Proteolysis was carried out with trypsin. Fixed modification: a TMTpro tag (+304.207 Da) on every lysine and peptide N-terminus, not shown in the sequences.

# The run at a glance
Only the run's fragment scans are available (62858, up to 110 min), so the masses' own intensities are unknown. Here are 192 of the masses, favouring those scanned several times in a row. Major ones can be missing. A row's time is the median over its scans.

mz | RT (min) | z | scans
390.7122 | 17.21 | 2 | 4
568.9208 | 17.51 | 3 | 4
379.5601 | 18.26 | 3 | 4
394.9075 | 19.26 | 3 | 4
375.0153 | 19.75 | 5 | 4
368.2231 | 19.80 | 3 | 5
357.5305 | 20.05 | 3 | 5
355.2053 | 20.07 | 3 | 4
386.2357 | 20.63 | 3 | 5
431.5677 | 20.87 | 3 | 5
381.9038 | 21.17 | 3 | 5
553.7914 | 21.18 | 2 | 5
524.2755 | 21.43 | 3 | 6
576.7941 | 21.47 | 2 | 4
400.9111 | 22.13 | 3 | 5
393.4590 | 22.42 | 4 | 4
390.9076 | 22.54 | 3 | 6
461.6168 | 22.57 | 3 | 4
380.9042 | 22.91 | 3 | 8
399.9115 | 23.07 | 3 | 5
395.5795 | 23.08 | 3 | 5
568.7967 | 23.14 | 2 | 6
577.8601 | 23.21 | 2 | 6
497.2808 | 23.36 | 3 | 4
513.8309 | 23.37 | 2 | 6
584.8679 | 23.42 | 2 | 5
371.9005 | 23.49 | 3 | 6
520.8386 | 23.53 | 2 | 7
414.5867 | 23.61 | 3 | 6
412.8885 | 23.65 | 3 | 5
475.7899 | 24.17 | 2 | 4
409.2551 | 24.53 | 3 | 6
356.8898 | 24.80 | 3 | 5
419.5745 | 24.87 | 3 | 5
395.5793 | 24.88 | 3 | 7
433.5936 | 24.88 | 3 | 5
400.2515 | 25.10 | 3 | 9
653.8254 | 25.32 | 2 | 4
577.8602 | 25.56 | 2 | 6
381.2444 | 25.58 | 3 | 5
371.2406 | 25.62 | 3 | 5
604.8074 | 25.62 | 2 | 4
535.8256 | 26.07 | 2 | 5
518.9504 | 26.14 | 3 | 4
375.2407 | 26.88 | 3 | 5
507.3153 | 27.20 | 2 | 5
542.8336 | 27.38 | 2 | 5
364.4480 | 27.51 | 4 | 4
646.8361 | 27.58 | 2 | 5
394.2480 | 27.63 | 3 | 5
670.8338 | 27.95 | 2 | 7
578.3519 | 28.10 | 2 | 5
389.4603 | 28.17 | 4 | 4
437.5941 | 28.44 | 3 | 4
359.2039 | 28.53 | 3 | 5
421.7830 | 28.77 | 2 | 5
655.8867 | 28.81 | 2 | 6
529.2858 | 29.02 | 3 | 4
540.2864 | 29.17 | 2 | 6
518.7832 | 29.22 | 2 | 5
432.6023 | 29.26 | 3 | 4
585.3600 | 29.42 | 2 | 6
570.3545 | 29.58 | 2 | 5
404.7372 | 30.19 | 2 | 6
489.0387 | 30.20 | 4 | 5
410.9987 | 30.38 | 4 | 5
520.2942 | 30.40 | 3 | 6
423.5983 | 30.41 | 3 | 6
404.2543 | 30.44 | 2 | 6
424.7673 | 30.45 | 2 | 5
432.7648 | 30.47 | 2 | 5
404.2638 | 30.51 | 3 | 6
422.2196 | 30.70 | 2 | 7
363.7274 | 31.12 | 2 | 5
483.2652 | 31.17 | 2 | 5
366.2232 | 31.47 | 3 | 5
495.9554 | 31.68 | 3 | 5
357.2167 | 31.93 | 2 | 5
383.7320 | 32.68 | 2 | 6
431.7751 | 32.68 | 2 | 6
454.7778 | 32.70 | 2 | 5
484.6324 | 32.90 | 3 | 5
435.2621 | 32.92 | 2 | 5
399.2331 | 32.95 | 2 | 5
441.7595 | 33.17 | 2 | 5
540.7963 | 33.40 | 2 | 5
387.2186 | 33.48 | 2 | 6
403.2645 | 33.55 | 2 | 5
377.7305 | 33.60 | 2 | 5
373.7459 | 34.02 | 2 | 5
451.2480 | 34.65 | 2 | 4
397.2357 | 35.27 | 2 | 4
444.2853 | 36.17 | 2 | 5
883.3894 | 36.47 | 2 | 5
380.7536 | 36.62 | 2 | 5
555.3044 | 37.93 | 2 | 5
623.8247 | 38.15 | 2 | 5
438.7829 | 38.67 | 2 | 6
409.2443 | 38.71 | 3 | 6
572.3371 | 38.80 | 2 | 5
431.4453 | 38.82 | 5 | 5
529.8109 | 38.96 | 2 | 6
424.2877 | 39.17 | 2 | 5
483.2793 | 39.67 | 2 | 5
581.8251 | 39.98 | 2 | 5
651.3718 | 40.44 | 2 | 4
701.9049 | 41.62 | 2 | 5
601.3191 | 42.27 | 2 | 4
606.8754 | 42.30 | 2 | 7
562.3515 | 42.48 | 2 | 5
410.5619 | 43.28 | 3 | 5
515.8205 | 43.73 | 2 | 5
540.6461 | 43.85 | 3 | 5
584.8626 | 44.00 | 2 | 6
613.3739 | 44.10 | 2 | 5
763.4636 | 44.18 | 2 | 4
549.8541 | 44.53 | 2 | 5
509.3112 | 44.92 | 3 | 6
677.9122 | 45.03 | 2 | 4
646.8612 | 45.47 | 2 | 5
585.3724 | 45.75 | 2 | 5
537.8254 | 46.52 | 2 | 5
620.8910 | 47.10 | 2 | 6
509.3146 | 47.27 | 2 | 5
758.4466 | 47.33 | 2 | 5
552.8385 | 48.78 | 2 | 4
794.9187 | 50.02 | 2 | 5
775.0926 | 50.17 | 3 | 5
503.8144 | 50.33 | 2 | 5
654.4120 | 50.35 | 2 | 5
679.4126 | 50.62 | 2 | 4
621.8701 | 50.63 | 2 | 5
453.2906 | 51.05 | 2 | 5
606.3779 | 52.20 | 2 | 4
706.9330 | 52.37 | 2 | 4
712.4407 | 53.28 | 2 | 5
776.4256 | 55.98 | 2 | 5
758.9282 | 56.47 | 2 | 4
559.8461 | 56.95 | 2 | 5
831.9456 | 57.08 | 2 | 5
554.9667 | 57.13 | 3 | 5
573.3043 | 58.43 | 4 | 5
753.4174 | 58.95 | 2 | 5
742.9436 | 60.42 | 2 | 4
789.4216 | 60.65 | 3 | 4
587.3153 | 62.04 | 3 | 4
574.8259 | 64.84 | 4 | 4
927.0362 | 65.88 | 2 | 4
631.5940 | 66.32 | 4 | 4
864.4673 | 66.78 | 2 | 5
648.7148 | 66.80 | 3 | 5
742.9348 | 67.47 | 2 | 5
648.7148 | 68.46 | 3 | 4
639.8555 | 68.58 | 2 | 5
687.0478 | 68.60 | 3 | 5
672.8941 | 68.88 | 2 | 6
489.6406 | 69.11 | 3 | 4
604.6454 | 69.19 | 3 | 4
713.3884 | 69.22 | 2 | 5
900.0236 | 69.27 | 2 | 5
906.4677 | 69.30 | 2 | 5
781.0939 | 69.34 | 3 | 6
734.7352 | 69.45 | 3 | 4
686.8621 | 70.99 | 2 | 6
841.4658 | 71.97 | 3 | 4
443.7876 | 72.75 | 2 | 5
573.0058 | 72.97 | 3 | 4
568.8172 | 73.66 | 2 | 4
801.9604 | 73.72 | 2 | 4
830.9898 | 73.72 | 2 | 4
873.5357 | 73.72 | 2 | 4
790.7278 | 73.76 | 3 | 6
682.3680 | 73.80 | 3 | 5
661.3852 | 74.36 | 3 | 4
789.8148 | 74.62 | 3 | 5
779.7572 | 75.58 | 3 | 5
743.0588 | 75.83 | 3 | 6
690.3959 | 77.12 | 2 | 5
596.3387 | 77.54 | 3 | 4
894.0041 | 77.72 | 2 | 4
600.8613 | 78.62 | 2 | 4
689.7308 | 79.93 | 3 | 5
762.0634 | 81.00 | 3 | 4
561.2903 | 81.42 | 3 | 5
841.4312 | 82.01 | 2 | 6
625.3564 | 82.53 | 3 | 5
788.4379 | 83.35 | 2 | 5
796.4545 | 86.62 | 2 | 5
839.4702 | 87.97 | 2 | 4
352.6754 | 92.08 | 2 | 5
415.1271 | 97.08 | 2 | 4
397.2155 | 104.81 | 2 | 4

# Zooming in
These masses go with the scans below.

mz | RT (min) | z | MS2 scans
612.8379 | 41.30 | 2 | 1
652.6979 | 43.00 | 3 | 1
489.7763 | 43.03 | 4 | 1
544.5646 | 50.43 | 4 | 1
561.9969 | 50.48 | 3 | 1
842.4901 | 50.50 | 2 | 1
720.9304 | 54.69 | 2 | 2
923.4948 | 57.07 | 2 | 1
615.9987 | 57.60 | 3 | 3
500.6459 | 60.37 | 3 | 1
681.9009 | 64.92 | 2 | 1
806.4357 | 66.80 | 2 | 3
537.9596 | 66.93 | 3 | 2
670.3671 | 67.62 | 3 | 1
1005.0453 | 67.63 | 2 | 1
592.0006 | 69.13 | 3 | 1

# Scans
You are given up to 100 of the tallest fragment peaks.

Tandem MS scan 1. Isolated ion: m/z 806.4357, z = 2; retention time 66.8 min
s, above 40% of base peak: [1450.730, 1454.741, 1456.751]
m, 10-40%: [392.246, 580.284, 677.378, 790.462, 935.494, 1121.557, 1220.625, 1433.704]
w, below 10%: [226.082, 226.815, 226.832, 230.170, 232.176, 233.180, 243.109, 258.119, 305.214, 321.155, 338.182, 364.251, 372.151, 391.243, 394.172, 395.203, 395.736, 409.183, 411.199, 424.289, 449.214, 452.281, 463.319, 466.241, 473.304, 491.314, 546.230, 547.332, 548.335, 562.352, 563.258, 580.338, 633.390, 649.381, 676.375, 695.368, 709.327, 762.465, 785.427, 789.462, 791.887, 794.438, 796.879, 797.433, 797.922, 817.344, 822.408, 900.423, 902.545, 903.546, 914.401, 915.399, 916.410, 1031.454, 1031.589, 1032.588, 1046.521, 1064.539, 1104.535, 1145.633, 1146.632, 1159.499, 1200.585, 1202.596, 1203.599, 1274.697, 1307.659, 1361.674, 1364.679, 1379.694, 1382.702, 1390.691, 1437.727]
Candidate peptides:
- SVGELLENQYR 99%
Annotated peaks: 305.214 is whole tag; 321.155 is y_2-NH3; 338.182 is y_2; 364.251 is a_1; 372.151 is int(ENQ); 392.246 is b_1; 449.214 is y_3-NH3; 463.319 is a_2; 466.241 is y_3; 473.304 is b_2-H2O; 491.314 is b_2; 548.335 is b_3; 563.258 is y_4-NH3; 580.284 is y_4; 649.381 is a_4; 677.378 is b_4; 709.327 is y_5; 762.465 is a_5; 790.462 is b_5; 797.433 is p-H2O^2; 797.922 is p-NH3^2; 822.408 is y_6; 903.546 is b_6; 935.494 is y_7; 1032.588 is b_7; 1046.521 is y_8-H2O; 1064.539 is y_8; 1104.535 is y_9-NH3; 1121.557 is y_9; 1146.632 is b_8; 1203.599 is y_10-NH3; 1220.625 is y_10; 1274.697 is b_9

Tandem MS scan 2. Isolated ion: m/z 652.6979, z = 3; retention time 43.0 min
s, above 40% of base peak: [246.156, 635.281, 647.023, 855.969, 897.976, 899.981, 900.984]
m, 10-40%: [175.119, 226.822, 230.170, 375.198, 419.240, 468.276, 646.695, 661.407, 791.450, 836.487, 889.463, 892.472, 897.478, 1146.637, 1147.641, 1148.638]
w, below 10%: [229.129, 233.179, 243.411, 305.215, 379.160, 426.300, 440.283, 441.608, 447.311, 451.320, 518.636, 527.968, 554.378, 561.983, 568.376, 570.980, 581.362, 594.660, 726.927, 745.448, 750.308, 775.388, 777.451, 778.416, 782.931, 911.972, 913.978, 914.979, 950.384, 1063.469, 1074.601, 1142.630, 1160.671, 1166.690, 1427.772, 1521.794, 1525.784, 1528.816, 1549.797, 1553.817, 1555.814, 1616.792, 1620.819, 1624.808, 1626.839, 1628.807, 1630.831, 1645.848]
Candidate peptides:
- KRIEADMEEAR 99%
Annotated peaks: 175.119 is y_1; 229.129 is y_2-NH3; 246.156 is y_2; 305.215 is whole tag; 375.198 is y_3; 447.311 is b_2^2; 568.376 is b_4^2; 635.281 is y_5; 646.695 is p-H2O^3; 647.023 is p-NH3^3; 661.407 is b_6^2; 726.927 is b_7^2; 750.308 is y_6; 782.931 is b_8-NH3^2; 791.450 is b_8^2; 855.969 is b_9^2; 950.384 is y_8; 1063.469 is y_9

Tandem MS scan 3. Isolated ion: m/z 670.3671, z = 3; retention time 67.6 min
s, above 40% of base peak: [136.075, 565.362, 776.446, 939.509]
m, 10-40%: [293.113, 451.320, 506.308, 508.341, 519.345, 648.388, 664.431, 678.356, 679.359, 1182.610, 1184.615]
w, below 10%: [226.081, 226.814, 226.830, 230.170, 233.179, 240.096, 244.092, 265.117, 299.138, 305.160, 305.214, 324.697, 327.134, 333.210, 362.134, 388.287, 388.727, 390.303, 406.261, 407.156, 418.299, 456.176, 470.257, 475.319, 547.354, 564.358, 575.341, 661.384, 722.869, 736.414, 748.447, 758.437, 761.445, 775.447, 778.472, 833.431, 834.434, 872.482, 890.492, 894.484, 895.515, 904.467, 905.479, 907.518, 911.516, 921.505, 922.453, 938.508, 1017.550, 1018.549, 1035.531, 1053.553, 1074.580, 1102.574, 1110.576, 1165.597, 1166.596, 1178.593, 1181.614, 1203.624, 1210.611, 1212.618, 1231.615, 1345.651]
Candidate peptides:
- TLEQYYENVGGK 99%
Annotated peaks: 136.075 is Imm-Y; 226.081 is int(EN-H2O); 244.092 is int(EN); 265.117 is int(YE-CO); 293.113 is int(YE); 299.138 is int(YY-CO); 305.214 is whole tag; 327.134 is int(YY); 406.261 is b_1; 407.156 is int(YEN); 451.320 is y_1; 456.176 is int(YYE); 508.341 is y_2; 519.345 is b_2; 547.354 is y_3-H2O; 565.362 is y_3; 648.388 is b_3; 664.431 is y_4; 748.447 is a_4; 758.437 is b_4-H2O; 761.445 is y_5-NH3; 776.446 is b_4; 778.472 is y_5; 890.492 is y_6-NH3; 907.518 is y_6; 911.516 is a_5; 921.505 is b_5-H2O; 939.509 is b_5; 1053.553 is y_7-NH3; 1074.580 is a_6; 1102.574 is b_6; 1203.624 is a_7; 1231.615 is b_7; 1345.651 is b_8

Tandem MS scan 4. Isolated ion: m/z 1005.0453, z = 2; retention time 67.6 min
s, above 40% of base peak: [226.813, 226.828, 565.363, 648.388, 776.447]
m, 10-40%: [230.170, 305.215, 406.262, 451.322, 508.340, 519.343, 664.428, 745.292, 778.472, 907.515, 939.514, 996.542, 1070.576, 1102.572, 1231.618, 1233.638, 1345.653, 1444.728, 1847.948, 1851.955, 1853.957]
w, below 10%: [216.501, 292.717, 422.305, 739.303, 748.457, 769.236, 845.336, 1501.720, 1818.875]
The same neutral mass as scan 3, in a different charge state and at about the same time. Shared peaks include scan 3's b_7, b_8, y_1, y_2, y_3, y_4, y_5 and y_6.
Candidate peptides:
- TLEQYYENVGGK 99%
Annotated peaks: 305.215 is whole tag; 406.262 is b_1; 451.322 is y_1; 508.340 is y_2; 519.343 is b_2; 565.363 is y_3; 648.388 is b_3; 664.428 is y_4; 776.447 is b_4; 778.472 is y_5; 907.515 is y_6; 939.514 is b_5; 996.542 is p-NH3^2; 1070.576 is y_7; 1102.572 is b_6; 1231.618 is b_7; 1233.638 is y_8; 1345.653 is b_8; 1444.728 is b_9

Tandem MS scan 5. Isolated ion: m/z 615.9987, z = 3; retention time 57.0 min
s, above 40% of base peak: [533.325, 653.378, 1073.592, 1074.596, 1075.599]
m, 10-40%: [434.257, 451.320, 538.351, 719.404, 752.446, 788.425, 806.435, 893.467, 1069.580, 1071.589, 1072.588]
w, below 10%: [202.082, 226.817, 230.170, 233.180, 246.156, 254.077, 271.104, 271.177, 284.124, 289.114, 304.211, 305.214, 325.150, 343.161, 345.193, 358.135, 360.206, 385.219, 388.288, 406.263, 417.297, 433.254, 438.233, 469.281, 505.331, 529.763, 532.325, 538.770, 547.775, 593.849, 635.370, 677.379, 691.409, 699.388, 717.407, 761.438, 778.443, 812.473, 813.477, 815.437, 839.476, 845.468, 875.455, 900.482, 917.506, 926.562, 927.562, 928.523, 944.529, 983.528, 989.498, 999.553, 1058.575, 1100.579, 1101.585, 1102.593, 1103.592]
Candidate peptides:
- EVWSSNSVDSK 99%
Annotated peaks: 271.104 is int(SSN-H2O); 289.114 is int(SSN); 305.214 is whole tag; 406.263 is a_1; 434.257 is b_1; 451.320 is y_1; 505.331 is a_2; 533.325 is b_2; 538.351 is y_2; 635.370 is y_3-H2O; 653.378 is y_3; 691.409 is a_3; 719.404 is b_3; 752.446 is y_4; 778.443 is a_4; 788.425 is b_4-H2O; 806.435 is b_4; 839.476 is y_5; 875.455 is b_5-H2O; 893.467 is b_5; 989.498 is b_6-H2O

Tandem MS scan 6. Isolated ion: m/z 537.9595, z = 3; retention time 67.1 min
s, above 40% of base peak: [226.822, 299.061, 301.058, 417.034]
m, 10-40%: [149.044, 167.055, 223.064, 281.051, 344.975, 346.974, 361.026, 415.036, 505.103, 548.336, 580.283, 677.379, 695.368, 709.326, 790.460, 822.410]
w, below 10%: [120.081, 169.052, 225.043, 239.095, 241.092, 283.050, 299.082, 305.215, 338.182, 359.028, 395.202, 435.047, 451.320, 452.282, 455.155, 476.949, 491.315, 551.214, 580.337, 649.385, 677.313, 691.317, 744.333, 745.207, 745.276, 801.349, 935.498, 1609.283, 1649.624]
Same neutral mass as scan 1, in a different charge state and at about the same time. Shared peaks include that scan's b_3, b_4, b_5, y_2, y_4, y_5, y_6 and y_7.
Candidate peptides:
- SVGELLENQYR 99%
Annotated peaks: 305.215 is whole tag; 338.182 is y_2; 491.315 is b_2; 548.336 is b_3; 580.283 is y_4; 649.385 is a_4; 677.379 is b_4; 691.317 is y_5-H2O; 709.326 is y_5; 790.460 is b_5; 822.410 is y_6; 935.498 is y_7

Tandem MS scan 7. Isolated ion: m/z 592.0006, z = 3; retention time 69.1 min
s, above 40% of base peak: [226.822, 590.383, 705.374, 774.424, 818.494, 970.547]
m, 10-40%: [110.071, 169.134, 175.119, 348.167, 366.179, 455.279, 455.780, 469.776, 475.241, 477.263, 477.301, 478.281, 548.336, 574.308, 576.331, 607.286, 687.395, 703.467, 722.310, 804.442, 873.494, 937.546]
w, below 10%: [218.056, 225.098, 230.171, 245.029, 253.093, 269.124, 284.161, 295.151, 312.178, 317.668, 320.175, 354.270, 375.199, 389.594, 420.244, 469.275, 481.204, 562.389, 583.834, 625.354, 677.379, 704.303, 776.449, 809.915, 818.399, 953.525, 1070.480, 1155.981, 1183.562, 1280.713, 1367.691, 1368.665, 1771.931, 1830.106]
Candidate peptides:
- DGVEVPVSLVYHR 99%
Annotated peaks: 110.071 is Imm-H; 175.119 is y_1; 284.161 is int(PVS); 295.151 is y_2-NH3; 312.178 is y_2; 420.244 is b_1; 475.241 is y_3; 477.263 is b_2; 548.336 is a_3; 574.308 is y_4; 576.331 is b_3; 677.379 is a_4; 687.395 is y_5; 705.374 is b_4; 774.424 is y_6; 776.449 is a_5; 804.442 is b_5; 873.494 is y_7; 953.525 is y_8-NH3; 970.547 is y_8

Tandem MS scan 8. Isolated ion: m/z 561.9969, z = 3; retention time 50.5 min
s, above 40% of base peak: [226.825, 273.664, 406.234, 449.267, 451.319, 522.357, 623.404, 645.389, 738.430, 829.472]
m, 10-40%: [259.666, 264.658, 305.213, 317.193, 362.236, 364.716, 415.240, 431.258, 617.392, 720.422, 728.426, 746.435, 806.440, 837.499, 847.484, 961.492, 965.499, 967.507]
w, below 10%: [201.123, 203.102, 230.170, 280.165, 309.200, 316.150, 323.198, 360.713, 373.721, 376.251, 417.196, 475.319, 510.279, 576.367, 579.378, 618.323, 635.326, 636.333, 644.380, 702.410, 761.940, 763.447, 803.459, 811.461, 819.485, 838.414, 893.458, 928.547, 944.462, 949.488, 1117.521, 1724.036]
Candidate peptides:
- GSPVTTVDTAK 99%
Annotated peaks: 201.123 is int(VT); 203.102 is int(TT); 305.213 is whole tag; 316.150 is int(TVD); 360.713 is y_4-H2O^2; 362.236 is b_1; 417.196 is int(TTVD); 431.258 is b_2-H2O; 449.267 is b_2; 451.319 is y_1; 522.357 is y_2; 617.392 is a_4; 623.404 is y_3; 645.389 is b_4; 720.422 is y_4-H2O; 728.426 is b_5-H2O; 738.430 is y_4; 746.435 is b_5; 819.485 is y_5-H2O; 829.472 is b_6-H2O; 837.499 is y_5; 847.484 is b_6; 928.547 is b_7-H2O

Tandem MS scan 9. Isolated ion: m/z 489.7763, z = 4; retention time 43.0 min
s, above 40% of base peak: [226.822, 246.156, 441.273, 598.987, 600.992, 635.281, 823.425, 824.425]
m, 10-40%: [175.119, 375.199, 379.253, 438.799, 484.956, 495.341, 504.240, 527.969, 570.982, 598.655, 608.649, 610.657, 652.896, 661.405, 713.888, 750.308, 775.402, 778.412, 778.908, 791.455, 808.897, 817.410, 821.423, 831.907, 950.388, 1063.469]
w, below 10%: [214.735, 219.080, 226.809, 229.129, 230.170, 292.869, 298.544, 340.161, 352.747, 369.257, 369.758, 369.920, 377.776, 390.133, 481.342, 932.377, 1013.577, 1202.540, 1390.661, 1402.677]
Same neutral mass as scan 2, in a different charge state and at about the same time. Recurring here: scan 2's b_8^2, y_1, y_2, y_3, y_5, y_6, y_8 and y_9.
Candidate peptides:
- KRIEADMEEAR 99%
Annotated peaks: 175.119 is y_1; 229.129 is y_2-NH3; 246.156 is y_2; 298.544 is b_2^3; 369.257 is b_1^2; 375.199 is y_3; 379.253 is b_4^3; 390.133 is int(MEE); 438.799 is b_2-NH3^2; 441.273 is b_6^3; 484.956 is b_7^3; 495.341 is b_3-NH3^2; 504.240 is y_4; 527.969 is b_8^3; 570.982 is b_9^3; 635.281 is y_5; 652.896 is b_6-NH3^2; 661.405 is b_6^2; 750.308 is y_6; 791.455 is b_8^2; 932.377 is y_8-H2O; 950.388 is y_8; 1063.469 is y_9; 1202.540 is y_10-NH3

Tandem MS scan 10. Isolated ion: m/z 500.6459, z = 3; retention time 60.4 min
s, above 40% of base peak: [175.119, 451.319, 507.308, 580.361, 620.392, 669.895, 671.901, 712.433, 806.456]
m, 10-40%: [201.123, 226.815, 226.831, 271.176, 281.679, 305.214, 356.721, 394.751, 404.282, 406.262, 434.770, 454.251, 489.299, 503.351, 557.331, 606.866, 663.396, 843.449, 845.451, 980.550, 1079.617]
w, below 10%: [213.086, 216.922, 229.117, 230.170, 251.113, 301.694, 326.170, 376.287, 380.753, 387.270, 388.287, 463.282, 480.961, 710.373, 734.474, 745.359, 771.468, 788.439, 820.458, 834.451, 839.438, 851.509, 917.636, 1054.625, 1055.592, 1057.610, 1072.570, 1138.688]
Candidate peptides:
- VVERPDLVLR 99%
Annotated peaks: 175.119 is y_1; 271.176 is y_2-NH3; 305.214 is whole tag; 326.170 is int(PDL); 356.721 is y_6^2; 376.287 is a_1; 387.270 is y_3; 394.751 is b_4^2; 404.282 is b_1; 434.770 is y_7^2; 503.351 is b_2; 557.331 is b_7^2; 606.866 is b_8^2; 712.433 is y_6; 771.468 is b_4-NH3; 851.509 is y_7-NH3; 980.550 is y_8-NH3; 1079.617 is y_9-NH3

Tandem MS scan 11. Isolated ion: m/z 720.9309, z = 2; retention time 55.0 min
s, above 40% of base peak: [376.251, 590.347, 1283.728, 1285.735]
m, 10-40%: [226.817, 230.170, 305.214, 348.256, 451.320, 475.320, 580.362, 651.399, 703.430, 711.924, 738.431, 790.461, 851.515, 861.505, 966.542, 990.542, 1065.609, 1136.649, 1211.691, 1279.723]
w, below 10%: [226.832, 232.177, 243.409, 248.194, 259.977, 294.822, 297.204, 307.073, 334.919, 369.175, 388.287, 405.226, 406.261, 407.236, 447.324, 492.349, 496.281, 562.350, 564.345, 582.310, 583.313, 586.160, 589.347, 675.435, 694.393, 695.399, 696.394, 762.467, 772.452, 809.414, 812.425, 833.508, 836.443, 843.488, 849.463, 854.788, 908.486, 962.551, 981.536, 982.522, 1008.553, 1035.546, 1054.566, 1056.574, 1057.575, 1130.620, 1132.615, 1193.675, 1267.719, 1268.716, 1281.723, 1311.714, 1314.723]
Candidate peptides:
- AVDLSAEK 99%
Annotated peaks: 305.214 is whole tag; 348.256 is a_1; 376.251 is b_1; 447.324 is a_2; 451.320 is y_1; 475.320 is b_2; 562.350 is a_3; 580.362 is y_2; 590.347 is b_3; 651.399 is y_3; 675.435 is a_4; 703.430 is b_4; 711.924 is p-H2O^2; 738.431 is y_4; 762.467 is a_5; 772.452 is b_5-H2O; 790.461 is b_5; 833.508 is y_5-H2O; 843.488 is b_6-H2O; 851.515 is y_5; 861.505 is b_6; 962.551 is a_7; 966.542 is y_6; 990.542 is b_7; 1065.609 is y_7

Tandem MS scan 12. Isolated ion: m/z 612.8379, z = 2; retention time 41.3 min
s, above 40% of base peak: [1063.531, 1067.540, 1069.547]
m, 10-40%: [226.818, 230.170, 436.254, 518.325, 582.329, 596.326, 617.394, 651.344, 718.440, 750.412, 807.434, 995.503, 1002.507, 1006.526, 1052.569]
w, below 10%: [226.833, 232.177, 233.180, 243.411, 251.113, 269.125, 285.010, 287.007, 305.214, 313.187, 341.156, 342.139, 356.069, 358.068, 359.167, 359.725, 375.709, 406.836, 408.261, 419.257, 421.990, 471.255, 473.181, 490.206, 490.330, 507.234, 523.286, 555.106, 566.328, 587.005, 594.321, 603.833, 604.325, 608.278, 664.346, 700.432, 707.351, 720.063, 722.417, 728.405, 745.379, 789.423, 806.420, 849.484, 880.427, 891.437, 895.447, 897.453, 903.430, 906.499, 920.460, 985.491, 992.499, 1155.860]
Candidate peptides:
- NVVTMNSR 90%
Annotated peaks: 305.214 is whole tag; 359.167 is y_3-NH3; 419.257 is b_1; 490.206 is y_4-NH3; 490.330 is a_2; 507.234 is y_4; 518.325 is b_2; 603.833 is p-H2O^2; 604.325 is p-NH3^2; 608.278 is y_5; 617.394 is b_3; 700.432 is b_4-H2O; 707.351 is y_6; 718.440 is b_4; 806.420 is y_7; 849.484 is b_5

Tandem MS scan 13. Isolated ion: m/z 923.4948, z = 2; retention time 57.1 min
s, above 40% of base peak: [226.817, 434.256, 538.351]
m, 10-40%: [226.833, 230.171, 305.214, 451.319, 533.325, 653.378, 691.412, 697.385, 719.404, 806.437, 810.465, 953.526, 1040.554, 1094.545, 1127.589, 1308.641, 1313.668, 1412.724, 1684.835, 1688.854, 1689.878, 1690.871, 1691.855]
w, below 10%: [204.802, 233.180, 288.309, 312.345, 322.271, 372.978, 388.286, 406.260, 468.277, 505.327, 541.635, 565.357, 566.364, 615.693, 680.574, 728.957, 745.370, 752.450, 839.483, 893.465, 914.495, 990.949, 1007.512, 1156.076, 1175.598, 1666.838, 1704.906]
The same neutral mass as scan 5, in a different charge state and at about the same time. The peaks in common include that scan's b_3, b_4, b_5, y_1, y_2, y_3, y_4 and y_5.
Candidate peptides:
- EVWSSNSVDSK 99%
Annotated peaks: 305.214 is whole tag; 406.260 is a_1; 434.256 is b_1; 451.319 is y_1; 505.327 is a_2; 533.325 is b_2; 538.351 is y_2; 653.378 is y_3; 691.412 is a_3; 719.404 is b_3; 752.450 is y_4; 806.437 is b_4; 839.483 is y_5; 893.465 is b_5; 914.495 is p-H2O^2; 953.526 is y_6; 1007.512 is b_6; 1040.554 is y_7; 1094.545 is b_7; 1127.589 is y_8; 1175.598 is b_8-H2O; 1308.641 is b_9; 1313.668 is y_9; 1412.724 is y_10

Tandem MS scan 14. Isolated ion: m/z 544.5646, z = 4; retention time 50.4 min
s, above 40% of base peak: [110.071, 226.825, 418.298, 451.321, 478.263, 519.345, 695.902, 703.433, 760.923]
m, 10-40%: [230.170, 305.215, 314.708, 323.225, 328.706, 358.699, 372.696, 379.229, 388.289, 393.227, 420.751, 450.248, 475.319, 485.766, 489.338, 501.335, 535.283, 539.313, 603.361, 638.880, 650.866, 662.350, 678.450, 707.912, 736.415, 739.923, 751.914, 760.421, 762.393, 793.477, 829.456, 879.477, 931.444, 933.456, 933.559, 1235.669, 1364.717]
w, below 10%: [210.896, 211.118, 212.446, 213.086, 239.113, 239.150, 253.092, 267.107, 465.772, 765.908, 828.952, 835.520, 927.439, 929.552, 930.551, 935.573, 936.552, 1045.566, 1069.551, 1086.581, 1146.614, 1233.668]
Candidate peptides:
- LTHENADVRLEAAK 99%
Annotated peaks: 110.071 is Imm-H; 211.118 is int(TH-CO); 239.113 is int(TH); 267.107 is int(HE); 305.215 is whole tag; 328.706 is b_3^2; 393.227 is b_4^2; 418.298 is b_1; 450.248 is b_5^2; 451.321 is y_1; 485.766 is b_6^2; 501.335 is b_2-H2O; 519.345 is b_2; 603.361 is y_8^2; 638.880 is y_9^2; 662.350 is b_9-NH3^2; 695.902 is y_10^2; 751.914 is y_11-NH3^2; 760.421 is y_11^2; 760.923 is y_11^2 M+1; 828.952 is y_12^2; 829.456 is y_12^2 M+1; 835.520 is y_5; 879.477 is y_13^2

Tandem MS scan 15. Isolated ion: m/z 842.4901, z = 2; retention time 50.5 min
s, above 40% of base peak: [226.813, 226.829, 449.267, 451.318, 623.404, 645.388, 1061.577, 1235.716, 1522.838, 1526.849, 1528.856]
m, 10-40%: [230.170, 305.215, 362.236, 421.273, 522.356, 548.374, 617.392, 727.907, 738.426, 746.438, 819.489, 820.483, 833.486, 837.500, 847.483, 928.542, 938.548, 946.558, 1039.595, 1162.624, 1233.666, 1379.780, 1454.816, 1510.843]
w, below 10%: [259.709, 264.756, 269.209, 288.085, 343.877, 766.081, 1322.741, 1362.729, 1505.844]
Same neutral mass as scan 8, in a different charge state and at about the same time. Recurring here: scan 8's b_4, b_5, b_6, y_1, y_2, y_3, y_4 and y_5.
Candidate peptides:
- GSPVTTVDTAK 99%
Annotated peaks: 305.215 is whole tag; 362.236 is b_1; 421.273 is a_2; 449.267 is b_2; 451.318 is y_1; 522.356 is y_2; 617.392 is a_4; 623.404 is y_3; 645.388 is b_4; 738.426 is y_4; 746.438 is b_5; 819.489 is y_5-H2O; 833.486 is p-H2O^2; 837.500 is y_5; 847.483 is b_6; 928.542 is b_7-H2O; 938.548 is y_6; 946.558 is b_7; 1039.595 is y_7; 1061.577 is b_8; 1162.624 is b_9; 1233.666 is b_10; 1235.716 is y_9; 1322.741 is y_10

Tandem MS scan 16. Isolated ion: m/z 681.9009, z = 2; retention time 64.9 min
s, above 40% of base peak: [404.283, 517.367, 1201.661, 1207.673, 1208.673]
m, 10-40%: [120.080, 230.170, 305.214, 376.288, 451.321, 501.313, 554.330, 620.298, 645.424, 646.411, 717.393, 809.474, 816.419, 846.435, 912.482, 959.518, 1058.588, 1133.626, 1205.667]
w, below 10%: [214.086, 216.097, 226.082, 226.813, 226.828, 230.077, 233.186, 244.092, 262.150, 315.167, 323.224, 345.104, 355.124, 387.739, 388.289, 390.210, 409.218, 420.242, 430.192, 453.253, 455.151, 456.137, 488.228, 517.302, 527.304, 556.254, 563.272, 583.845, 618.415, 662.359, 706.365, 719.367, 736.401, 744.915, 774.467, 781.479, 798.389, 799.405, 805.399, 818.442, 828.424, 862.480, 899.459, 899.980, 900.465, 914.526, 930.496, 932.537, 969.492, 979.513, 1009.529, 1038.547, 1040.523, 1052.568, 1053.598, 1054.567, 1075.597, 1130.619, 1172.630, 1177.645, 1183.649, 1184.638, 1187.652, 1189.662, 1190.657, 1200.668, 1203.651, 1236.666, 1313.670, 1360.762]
Candidate peptides: no reliable match
A peptide near this m/z would explain some peaks: VLQEGTFM[Oxidation]PVGATESR, 3+, precursor 681.36. Ions: 262.150 is y_2; 517.367 is b_2; 620.298 is y_6; 645.424 is b_3; 719.367 is y_7; 774.467 is b_4; 816.419 is y_8; 932.537 is b_6

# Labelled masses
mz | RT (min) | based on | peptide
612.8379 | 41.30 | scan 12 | NVVTMNSR
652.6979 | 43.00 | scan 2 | KRIEADMEEAR
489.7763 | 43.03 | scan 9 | KRIEADMEEAR
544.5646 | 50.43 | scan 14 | LTHENADVRLEAAK
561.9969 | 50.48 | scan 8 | GSPVTTVDTAK
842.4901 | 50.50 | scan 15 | GSPVTTVDTAK
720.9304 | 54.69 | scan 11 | AVDLSAEK
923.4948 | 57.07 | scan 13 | EVWSSNSVDSK
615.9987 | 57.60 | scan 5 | EVWSSNSVDSK
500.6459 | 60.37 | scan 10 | VVERPDLVLR
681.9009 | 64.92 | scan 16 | not assigned
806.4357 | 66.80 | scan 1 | SVGELLENQYR
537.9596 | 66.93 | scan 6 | SVGELLENQYR
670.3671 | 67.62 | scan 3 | TLEQYYENVGGK
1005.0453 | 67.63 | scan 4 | TLEQYYENVGGK
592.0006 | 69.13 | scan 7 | DGVEVPVSLVYHR